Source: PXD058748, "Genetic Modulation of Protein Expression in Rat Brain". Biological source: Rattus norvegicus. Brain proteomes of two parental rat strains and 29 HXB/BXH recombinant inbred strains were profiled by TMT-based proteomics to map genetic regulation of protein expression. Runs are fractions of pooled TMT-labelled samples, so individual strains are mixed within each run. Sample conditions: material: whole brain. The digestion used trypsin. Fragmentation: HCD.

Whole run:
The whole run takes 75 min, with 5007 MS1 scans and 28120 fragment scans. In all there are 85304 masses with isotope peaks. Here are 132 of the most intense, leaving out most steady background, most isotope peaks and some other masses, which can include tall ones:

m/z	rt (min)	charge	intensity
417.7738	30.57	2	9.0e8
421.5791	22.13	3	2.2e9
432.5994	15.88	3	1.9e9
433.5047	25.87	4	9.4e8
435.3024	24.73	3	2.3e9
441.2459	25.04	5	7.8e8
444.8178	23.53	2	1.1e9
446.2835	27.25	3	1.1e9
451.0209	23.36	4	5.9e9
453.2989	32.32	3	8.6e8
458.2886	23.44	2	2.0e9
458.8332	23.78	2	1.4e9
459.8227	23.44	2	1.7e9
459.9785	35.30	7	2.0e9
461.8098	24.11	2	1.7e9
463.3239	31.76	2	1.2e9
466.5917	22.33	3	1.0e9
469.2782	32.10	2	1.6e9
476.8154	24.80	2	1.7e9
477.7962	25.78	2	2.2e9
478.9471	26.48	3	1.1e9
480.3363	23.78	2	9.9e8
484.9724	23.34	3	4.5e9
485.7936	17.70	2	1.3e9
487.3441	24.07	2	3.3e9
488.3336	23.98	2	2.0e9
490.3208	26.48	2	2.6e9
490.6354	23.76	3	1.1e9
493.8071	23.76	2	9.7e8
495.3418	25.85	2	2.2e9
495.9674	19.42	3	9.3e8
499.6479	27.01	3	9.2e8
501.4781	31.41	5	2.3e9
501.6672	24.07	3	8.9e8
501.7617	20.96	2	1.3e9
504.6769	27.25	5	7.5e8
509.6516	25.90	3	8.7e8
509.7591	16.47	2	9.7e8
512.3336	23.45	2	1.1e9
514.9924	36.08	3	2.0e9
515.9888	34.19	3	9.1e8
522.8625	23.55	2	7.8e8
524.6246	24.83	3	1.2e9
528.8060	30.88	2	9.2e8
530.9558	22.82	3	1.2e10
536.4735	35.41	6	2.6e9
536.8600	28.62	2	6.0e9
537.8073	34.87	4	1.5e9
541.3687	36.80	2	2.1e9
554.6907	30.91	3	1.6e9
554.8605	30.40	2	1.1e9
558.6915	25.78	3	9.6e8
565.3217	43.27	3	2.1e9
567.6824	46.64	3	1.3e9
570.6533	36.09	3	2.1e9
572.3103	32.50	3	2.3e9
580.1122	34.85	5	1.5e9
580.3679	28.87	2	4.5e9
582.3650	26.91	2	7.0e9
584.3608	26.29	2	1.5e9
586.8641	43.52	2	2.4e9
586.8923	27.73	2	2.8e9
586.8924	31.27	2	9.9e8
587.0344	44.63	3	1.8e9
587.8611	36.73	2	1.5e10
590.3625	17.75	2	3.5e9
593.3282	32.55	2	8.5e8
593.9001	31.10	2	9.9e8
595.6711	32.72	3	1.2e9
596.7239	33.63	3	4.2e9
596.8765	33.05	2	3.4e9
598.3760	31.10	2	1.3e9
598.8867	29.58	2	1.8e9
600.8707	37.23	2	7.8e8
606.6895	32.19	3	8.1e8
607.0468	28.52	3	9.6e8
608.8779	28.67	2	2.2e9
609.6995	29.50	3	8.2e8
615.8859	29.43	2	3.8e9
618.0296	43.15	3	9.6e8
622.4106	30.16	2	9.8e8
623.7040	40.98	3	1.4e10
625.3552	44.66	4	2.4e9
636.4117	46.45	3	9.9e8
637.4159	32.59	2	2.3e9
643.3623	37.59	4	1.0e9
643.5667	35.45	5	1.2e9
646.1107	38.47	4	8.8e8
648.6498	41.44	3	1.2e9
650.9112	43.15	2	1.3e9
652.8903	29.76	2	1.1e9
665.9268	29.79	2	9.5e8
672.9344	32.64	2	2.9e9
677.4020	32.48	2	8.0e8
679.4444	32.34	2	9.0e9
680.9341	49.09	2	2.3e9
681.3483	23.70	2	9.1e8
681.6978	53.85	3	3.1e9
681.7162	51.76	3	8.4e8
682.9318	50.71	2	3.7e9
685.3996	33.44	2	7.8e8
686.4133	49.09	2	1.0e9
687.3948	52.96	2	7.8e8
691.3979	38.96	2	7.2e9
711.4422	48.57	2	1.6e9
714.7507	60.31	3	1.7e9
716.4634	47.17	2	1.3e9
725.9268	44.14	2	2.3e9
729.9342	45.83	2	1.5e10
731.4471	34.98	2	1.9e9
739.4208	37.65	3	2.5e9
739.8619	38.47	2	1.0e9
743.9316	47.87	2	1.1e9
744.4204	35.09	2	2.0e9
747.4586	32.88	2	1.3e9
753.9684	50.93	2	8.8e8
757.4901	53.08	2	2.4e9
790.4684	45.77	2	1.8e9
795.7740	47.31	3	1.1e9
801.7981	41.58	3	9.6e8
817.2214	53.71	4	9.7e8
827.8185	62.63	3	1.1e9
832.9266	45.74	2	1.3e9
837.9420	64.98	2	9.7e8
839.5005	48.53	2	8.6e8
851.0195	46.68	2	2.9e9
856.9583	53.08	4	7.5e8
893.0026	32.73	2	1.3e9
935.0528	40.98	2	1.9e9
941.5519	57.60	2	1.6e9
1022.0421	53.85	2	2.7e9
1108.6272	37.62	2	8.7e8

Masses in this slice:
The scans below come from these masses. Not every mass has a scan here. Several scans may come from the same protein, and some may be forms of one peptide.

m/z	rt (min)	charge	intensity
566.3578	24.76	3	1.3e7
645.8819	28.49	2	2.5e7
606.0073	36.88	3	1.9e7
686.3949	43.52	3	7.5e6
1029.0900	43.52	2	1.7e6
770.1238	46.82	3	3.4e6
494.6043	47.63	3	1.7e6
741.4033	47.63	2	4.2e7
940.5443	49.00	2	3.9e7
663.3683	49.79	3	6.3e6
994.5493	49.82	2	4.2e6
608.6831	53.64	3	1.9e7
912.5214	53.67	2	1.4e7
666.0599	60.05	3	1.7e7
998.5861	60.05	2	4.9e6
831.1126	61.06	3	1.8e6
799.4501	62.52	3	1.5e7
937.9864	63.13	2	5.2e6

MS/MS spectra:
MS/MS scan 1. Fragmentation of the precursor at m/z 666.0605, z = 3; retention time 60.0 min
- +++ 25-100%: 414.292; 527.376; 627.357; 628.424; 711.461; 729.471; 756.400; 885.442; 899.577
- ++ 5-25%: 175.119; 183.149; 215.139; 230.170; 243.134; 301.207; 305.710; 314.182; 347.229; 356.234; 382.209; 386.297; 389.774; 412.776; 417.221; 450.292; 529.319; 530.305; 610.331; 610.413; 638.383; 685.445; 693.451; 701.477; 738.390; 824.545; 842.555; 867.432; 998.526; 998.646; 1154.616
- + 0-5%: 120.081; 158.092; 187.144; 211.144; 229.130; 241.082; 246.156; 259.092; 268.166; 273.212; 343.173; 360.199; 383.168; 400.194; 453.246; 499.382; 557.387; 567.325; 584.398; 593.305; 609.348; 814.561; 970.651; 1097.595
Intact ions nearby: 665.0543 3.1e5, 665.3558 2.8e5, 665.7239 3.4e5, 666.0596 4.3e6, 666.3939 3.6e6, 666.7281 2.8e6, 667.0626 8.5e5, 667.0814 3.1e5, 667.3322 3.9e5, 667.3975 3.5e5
Annotation:
175.119	y1
246.156	y2
360.199	y3
417.221	y4
530.305	y5
627.357	y6
314.182	y6^2
756.400	y7
885.442	y8
998.526	y9
1097.595	y10
1154.616	y11
301.207	b1
414.292	b2
527.376	b3
628.424	b4
729.471	b5
842.555	b6
899.577	b7
998.646	b8
158.092	y1-NH3
229.130	y2-NH3
343.173	y3-NH3
400.194	y4-NH3
610.331	y6-NH3
738.390	y7-H2O
867.432	y8-H2O
610.413	b4-H2O
711.461	b5-H2O
824.545	b6-H2O
273.212	a1
386.297	a2
499.382	a3
701.477	a5
814.561	a6
970.651	a8
183.149	int. PL-CO
187.144	int. LT-CO
211.144	int. PL
215.139	int. LT
241.082	int. EE-H2O
243.134	int. LE
259.092	int. EE
268.166	int. PLG
382.209	int. PLGN
453.246	int. PLGNA
230.170	cleaved tag
Candidate: [+229.1629]-AILTTIGVLEEPLGNAR [near certain]
Protein: Protein phosphatase 6, regulatory subunit 2 (Ppp6r2, A0A0G2JV49)

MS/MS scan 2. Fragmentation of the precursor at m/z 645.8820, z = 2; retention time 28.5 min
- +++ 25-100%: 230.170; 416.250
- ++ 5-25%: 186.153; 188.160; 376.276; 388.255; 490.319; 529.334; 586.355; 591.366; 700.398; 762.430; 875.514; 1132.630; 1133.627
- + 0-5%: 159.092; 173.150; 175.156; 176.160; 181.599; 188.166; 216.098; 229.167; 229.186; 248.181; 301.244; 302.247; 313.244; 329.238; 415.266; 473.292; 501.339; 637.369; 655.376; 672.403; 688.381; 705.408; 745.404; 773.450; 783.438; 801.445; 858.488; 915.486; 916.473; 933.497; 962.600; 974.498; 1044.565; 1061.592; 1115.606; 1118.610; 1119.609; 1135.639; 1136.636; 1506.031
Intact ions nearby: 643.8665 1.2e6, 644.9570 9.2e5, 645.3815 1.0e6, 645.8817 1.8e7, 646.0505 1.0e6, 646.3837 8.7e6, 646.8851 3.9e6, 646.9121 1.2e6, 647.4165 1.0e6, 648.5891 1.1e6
Annotation:
376.276	y1
490.319	y2
591.366	y3
705.408	y4
762.430	y5
875.514	y6
416.250	b1
529.334	b2
586.355	b3
700.398	b4
801.445	b5
915.486	b6
473.292	y2-NH3
688.381	y4-NH3
745.404	y5-NH3
858.488	y6-NH3
783.438	b5-H2O
388.255	a1
501.339	a2
672.403	a4
773.450	a5
637.369	parent-NH3^2
216.098	int. NT
159.092	immonium W
230.170	cleaved tag
Candidate: [+229.1629]-WLGNTNK[+229.1629] [near certain]
Protein: Spectrin repeat containing nuclear envelope protein 1 (Syne1, A0ABK0LEP2)

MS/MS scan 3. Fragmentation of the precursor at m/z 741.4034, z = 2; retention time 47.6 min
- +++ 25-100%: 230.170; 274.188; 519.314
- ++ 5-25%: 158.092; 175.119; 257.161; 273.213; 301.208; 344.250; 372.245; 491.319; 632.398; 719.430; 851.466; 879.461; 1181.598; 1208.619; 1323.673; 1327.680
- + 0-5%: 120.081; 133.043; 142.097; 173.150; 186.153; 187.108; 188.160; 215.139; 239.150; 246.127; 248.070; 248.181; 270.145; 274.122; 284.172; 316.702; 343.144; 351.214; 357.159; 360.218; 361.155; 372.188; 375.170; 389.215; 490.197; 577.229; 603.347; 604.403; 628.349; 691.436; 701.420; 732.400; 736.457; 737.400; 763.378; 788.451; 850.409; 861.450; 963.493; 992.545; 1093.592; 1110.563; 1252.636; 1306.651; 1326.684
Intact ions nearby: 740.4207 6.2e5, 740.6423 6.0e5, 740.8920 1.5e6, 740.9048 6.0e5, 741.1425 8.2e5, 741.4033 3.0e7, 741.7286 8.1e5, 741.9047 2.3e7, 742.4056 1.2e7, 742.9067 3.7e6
Annotation:
175.119	y1
274.188	y2
389.215	y3
603.347	y5
763.378	y6
850.409	y7
963.493	y8
1110.563	y9
1181.598	y10
301.208	b1
372.245	b2
519.314	b3
632.398	b4
719.430	b5
879.461	b6
992.545	b7
1093.592	b8
1208.619	b9
158.092	y1-NH3
257.161	y2-NH3
372.188	y3-NH3
701.420	b5-H2O
861.450	b6-H2O
273.213	a1
344.250	a2
491.319	a3
604.403	a4
691.436	a5
851.466	a6
732.400	parent-H2O^2
215.139	int. LT
246.127	int. C[+57.0215]L-CO
248.070	int. SC[+57.0215]
274.122	int. C[+57.0215]L
343.144	int. LSC[+57.0215]-H2O
357.159	int. C[+57.0215]LT-H2O
361.155	int. LSC[+57.0215]
375.170	int. C[+57.0215]LT
490.197	int. C[+57.0215]LTD
120.081	immonium F
133.043	immonium C(cam)
230.170	cleaved tag
Candidate: [+229.1629]-AAFLSC[+57.0215]LTDVR [near certain]
Protein: Vacuolar protein sorting-associated protein 51 homolog (Vps51, A6HZC7)

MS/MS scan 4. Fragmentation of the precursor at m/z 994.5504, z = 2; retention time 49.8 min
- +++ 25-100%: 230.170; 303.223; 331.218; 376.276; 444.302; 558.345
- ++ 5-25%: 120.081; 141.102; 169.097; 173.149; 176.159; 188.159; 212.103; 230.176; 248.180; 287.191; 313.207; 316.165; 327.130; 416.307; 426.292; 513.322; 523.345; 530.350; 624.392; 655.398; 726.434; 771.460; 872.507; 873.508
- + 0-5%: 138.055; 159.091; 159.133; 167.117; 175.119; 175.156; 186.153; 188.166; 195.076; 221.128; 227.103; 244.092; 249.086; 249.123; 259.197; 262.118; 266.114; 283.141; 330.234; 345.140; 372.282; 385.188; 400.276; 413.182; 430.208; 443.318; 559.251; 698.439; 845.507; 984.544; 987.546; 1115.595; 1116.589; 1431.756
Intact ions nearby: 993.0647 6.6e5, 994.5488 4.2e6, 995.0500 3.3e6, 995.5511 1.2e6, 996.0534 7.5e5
Annotation:
376.276	y1
523.345	y2
624.392	y3
771.460	y4
872.507	y5
1115.595	y7
331.218	b1
444.302	b2
558.345	b3
655.398	b4
726.434	b5
873.508	b6
987.546	b7
1116.589	b8
426.292	b2-H2O
303.223	a1
416.307	a2
530.350	a3
698.439	a5
845.507	a6
141.102	int. PA-CO
169.097	int. PA
212.103	int. NP
221.128	int. TF-CO
244.092	int. NE
249.123	int. TF
262.118	int. FN
283.141	int. NPA
316.165	int. PAF
327.130	int. NET-H2O
345.140	int. NET
430.208	int. NPAF
559.251	int. PAFNE
120.081	immonium F
230.170	cleaved tag
Candidate: [+229.1629]-TLNPAFNETFTFK[+229.1629] [near certain]
Protein: Synaptotagmin-2 (Syt2, P29101)

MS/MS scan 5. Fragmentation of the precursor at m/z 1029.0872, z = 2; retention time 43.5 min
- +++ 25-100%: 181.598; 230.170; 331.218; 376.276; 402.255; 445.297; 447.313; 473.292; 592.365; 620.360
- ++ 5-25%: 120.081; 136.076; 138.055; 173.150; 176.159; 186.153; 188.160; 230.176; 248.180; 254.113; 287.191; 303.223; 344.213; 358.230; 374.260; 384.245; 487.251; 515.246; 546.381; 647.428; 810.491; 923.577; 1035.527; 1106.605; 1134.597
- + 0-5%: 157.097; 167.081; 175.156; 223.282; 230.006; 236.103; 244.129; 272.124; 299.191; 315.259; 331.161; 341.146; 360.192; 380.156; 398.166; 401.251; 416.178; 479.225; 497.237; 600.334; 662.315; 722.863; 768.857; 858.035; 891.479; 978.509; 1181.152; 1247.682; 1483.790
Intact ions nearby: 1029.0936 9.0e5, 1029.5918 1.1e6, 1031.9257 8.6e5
Annotation:
376.276	y1
447.313	y2
546.381	y3
647.428	y4
810.491	y5
923.577	y6
331.218	b1
402.255	b2
473.292	b3
620.360	b4
891.479	b7
978.509	b8
1035.527	b9
1134.597	b10
1247.682	b11
384.245	b2-H2O
303.223	a1
374.260	a2
445.297	a3
592.365	a4
1106.605	a10
157.097	int. GV
244.129	int. SGV
254.113	int. PSS-H2O
272.124	int. PSS
331.161	int. SSGV
416.178	int. PSSSG
515.246	int. PSSSGV
120.081	immonium F
136.076	immonium Y
230.170	cleaved tag
Candidate: [+229.1629]-TAAFPSSSGVLYTVAK[+229.1629] [near certain]
Protein: Spectrin repeat containing nuclear envelope protein 1 (Syne1, A0ABK0LEP2)

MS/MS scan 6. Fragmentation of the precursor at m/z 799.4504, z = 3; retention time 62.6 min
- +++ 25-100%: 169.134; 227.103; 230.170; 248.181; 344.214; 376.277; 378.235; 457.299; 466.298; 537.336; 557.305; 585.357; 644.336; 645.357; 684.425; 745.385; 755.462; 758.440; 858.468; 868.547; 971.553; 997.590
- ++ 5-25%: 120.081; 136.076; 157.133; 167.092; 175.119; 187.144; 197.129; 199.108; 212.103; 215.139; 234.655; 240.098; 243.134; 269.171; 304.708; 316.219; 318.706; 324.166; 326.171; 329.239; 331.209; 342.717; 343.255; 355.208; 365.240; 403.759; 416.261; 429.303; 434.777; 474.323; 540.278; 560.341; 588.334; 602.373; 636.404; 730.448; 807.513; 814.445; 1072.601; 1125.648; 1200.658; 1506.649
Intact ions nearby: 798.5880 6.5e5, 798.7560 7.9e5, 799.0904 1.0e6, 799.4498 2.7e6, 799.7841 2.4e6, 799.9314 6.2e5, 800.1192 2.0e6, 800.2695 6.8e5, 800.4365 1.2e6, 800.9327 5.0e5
Annotation:
175.119	y1
331.209	y3
557.305	y5
644.336	y6
745.385	y7
858.468	y8
971.553	y9
1072.601	y10
1200.658	y11
344.214	b1
457.299	b2
585.357	b3
684.425	b4
755.462	b5
868.547	b6
997.590	b7
1125.648	b8
540.278	y5-NH3
316.219	a1
429.303	a2
187.144	int. TI-CO
197.129	int. TI-H2O
199.108	int. PE-CO
215.139	int. TI
227.103	int. PE
243.134	int. LE
326.171	int. PEV
230.170	cleaved tag
Candidate: [+229.1629]-NLQVALEQAQTILTSPEVGR [near certain]
Protein: Spectrin repeat containing nuclear envelope protein 1 (Syne1, A0ABK0LEP2)

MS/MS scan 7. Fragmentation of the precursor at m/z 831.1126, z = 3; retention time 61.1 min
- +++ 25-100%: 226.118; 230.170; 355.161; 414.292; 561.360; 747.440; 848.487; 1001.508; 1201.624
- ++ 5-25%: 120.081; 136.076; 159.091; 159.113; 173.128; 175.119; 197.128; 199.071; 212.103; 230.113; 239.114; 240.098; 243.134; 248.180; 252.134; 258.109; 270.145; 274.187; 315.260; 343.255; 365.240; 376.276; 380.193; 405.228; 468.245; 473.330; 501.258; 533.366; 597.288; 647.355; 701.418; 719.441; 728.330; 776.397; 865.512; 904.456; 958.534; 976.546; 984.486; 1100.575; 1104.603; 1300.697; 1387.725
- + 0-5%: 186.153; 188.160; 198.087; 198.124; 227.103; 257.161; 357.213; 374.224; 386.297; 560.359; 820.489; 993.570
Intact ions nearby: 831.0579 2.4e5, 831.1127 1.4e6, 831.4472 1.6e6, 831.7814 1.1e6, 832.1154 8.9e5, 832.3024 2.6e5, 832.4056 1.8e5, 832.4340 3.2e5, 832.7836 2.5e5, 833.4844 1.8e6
Annotation:
175.119	y1
274.187	y2
405.228	y3
647.355	y5
776.397	y6
904.456	y7
1001.508	y8
501.258	y8^2
1100.575	y9
1201.624	y10
1300.697	y11
1387.725	y12
343.255	b1
414.292	b2
561.360	b3
747.440	b4
848.487	b5
976.546	b6
1104.603	b7
257.161	y2-NH3
380.193	y6-NH3^2
984.486	y8-NH3
958.534	b6-H2O
315.260	a1
386.297	a2
533.366	a3
719.441	a4
820.489	a5
197.128	int. VP
198.124	int. PQ-CO
212.103	int. TQ-H2O
226.118	int. PQ
230.113	int. TQ
240.098	int. QE-H2O
243.134	int. EL
258.109	int. QE
355.161	int. PQE
468.245	int. PQEL
597.288	int. PQELE
728.330	int. PQELEM
120.081	immonium F
159.091	immonium W
230.170	cleaved tag
Candidate: [+229.1629]-LAFWTQQSVTVPQELEMVR [near certain]
Protein: Spectrin repeat containing nuclear envelope protein 1 (Syne1, A0ABK0LEP2)

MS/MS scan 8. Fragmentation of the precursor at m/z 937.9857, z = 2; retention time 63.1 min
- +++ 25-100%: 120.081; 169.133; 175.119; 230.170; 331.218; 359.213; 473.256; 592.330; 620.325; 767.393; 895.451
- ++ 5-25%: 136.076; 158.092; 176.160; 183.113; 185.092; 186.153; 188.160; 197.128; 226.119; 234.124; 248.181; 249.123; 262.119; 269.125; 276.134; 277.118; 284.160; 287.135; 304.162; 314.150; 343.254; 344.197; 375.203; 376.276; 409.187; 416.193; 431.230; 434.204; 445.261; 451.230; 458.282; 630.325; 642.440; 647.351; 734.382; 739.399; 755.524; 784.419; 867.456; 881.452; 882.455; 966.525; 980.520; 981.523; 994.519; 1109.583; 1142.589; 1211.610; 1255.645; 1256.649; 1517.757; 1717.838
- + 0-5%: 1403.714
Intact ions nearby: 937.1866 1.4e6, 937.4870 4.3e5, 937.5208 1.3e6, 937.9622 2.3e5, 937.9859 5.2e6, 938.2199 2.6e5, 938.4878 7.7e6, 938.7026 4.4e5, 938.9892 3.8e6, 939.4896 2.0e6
Annotation:
175.119	y1
304.162	y2
451.230	y3
647.351	y5
734.382	y6
881.452	y7
980.520	y8
1255.645	y10
359.213	b1
473.256	b2
620.325	b3
767.393	b4
895.451	b5
994.519	b6
158.092	y1-NH3
287.135	y2-NH3
434.204	y3-NH3
630.325	y5-NH3
331.218	a1
445.261	a2
592.330	a3
739.399	a4
867.456	a5
966.525	a6
169.133	int. PV-CO
185.092	int. SP
197.128	int. PV
234.124	int. NF-CO
249.123	int. FE-CO
262.119	int. NF
276.134	int. FQ
277.118	int. FE
284.160	int. SPV
344.197	int. PVF
375.203	int. FQV
409.187	int. NFF
431.230	int. VFSP
120.081	immonium F
230.170	cleaved tag
981.523	y8 isotope
Candidate: [+229.1629]-ENFFQVFSPVFER [near certain]
Protein: DnaJ homolog subfamily C member 2 (Dnajc2, Q7TQ20)

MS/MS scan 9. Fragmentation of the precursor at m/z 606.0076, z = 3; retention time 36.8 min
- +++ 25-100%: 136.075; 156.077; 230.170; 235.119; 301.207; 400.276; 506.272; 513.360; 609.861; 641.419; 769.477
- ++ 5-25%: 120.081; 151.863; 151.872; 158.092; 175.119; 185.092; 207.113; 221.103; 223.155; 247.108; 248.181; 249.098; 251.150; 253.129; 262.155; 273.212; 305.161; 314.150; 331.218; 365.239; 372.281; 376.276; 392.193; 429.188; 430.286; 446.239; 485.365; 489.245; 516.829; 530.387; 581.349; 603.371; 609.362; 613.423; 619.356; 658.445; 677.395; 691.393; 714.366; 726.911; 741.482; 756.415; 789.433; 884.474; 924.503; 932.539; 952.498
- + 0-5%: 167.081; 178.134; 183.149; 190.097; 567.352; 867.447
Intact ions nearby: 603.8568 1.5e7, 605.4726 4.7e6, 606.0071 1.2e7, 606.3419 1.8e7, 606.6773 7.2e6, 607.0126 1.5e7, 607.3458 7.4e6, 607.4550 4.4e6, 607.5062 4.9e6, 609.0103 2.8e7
Annotation:
175.119	y1
506.272	y4
619.356	y5
756.415	y6
884.474	y7
301.207	b1
400.276	b2
513.360	b3
641.419	b4
769.477	b5
932.539	b6
158.092	y1-NH3
305.161	y2-NH3
392.193	y3-NH3
489.245	y4-NH3
867.447	y7-NH3
273.212	a1
372.281	a2
485.365	a3
613.423	a4
741.482	a5
167.081	int. PS-H2O
185.092	int. PS
223.155	int. HL-CO
251.150	int. HL
429.188	int. YQH
120.081	immonium F
136.075	immonium Y
230.170	cleaved tag
Candidate: [+229.1629]-AVLQQYQHLPSFR [near certain]
Protein: Vacuolar protein sorting-associated protein 51 homolog (Vps51, A6HZC7)

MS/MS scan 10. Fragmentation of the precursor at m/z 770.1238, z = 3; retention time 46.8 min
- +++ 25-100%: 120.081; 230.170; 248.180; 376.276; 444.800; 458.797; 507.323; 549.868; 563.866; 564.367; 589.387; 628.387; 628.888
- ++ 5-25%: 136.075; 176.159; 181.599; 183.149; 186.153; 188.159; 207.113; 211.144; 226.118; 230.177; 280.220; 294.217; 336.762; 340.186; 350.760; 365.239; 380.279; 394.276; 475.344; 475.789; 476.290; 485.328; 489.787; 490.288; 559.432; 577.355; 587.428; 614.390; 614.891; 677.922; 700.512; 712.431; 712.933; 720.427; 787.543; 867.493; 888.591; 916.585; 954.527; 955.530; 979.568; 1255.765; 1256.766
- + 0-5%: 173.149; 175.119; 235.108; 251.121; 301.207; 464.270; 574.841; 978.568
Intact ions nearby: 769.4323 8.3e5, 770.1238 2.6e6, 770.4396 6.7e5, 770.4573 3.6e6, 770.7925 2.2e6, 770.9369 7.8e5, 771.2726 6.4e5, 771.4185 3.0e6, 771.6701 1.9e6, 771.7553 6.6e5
Annotation:
376.276	y1
475.344	y2
589.387	y3
720.427	y4
867.493	y5
954.527	y6
587.428	b1
294.217	b1^2
700.512	b2
350.760	b2^2
787.543	b3
394.276	b3^2
916.585	b4
458.797	b4^2
507.323	b5^2
563.866	b6^2
1255.765	b7
628.387	b7^2
677.922	b8^2
712.431	b9-H2O^2
559.432	a1
888.591	a4
183.149	int. PL-CO
207.113	int. SF-CO
211.144	int. PL
235.108	int. SF
340.186	int. EPL
120.081	immonium F
230.170	cleaved tag
564.367	b6^2 isotope
628.888	b7^2 isotope
955.530	y6 isotope
1256.766	b7 isotope
Candidate: [+229.1629]-K[+229.1629]LSEPLEVSFMNVK[+229.1629] [near certain]
Protein: Spectrin repeat containing nuclear envelope protein 1 (Syne1, A0ABK0LEP2)

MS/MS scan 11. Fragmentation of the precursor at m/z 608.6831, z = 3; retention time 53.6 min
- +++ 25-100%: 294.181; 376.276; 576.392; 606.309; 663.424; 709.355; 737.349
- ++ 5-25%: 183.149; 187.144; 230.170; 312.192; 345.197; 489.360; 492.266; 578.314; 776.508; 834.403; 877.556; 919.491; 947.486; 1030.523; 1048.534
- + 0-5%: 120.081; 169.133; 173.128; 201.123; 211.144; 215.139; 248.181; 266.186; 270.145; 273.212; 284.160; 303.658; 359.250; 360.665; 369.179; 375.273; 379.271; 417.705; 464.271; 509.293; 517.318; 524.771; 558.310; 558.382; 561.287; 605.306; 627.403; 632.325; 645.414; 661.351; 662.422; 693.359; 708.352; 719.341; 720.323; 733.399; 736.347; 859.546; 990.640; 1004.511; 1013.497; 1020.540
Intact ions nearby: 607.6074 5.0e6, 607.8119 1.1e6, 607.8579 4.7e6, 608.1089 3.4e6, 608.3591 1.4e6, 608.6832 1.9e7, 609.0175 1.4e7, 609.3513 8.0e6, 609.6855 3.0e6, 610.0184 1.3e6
Annotation:
376.276	y1
489.360	y2
576.392	y3
663.424	y4
776.508	y5
877.556	y6
990.640	y7
345.197	b1
492.266	b2
606.309	b3
737.349	b4
834.403	b5
947.486	b6
1048.534	b7
359.250	y1-NH3
558.382	y3-H2O
645.414	y4-H2O
859.546	y6-H2O
719.341	b4-H2O
720.323	b4-NH3
1030.523	b7-H2O
464.271	a2
578.314	a3
709.355	a4
919.491	a6
1020.540	a7
173.128	int. IS-CO
183.149	int. PL-CO
187.144	int. LT-CO
201.123	int. IS
211.144	int. PL
215.139	int. LT
294.181	int. PLT-H2O
312.192	int. PLT
120.081	immonium F
230.170	cleaved tag
Candidate: [+229.1629]-DFNMPLTISSLK[+229.1629] [near certain]
Protein: PDZ and LIM domain protein 5 (Pdlim5, Q62920)

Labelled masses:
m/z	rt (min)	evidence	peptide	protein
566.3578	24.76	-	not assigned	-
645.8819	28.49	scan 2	[+229.1629]-WLGNTNK[+229.1629]	Syne1
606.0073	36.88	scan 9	[+229.1629]-AVLQQYQHLPSFR	Vps51
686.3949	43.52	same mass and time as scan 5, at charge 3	[+229.1629]-TAAFPSSSGVLYTVAK[+229.1629]	Syne1
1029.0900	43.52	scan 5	[+229.1629]-TAAFPSSSGVLYTVAK[+229.1629]	Syne1
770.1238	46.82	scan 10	[+229.1629]-K[+229.1629]LSEPLEVSFMNVK[+229.1629]	Syne1
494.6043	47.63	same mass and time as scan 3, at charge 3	[+229.1629]-AAFLSC[+57.0215]LTDVR	Vps51
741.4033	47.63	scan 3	[+229.1629]-AAFLSC[+57.0215]LTDVR	Vps51
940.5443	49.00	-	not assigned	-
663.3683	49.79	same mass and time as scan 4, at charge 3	[+229.1629]-TLNPAFNETFTFK[+229.1629]	Syt2
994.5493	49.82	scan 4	[+229.1629]-TLNPAFNETFTFK[+229.1629]	Syt2
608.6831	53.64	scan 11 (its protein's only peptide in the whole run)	[+229.1629]-DFNMPLTISSLK[+229.1629]	Pdlim5 (rests on one peptide)
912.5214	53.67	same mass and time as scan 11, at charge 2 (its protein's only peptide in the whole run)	[+229.1629]-DFNMPLTISSLK[+229.1629]	Pdlim5 (rests on one peptide)
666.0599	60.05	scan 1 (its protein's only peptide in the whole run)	[+229.1629]-AILTTIGVLEEPLGNAR	Ppp6r2 (rests on one peptide)
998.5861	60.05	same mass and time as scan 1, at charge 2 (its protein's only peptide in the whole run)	[+229.1629]-AILTTIGVLEEPLGNAR	Ppp6r2 (rests on one peptide)
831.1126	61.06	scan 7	[+229.1629]-LAFWTQQSVTVPQELEMVR	Syne1
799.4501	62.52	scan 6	[+229.1629]-NLQVALEQAQTILTSPEVGR	Syne1
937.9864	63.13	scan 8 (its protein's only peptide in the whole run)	[+229.1629]-ENFFQVFSPVFER	Dnajc2 (rests on one peptide)

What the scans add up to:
- Scans 2, 5, 6, 7 and 10: 5 peptides of Spectrin repeat containing nuclear envelope protein 1 (Syne1, A0ABK0LEP2). These scans cover residues 720-733, 5631-5650, 6779-6785, 6821-6839 and 8024-8039 of its 8820 residues.
- Scans 3 and 9: 2 peptides of Vacuolar protein sorting-associated protein 51 homolog (Vps51, A6HZC7). These scans cover residues 208-220 and 416-426 of its 782 residues.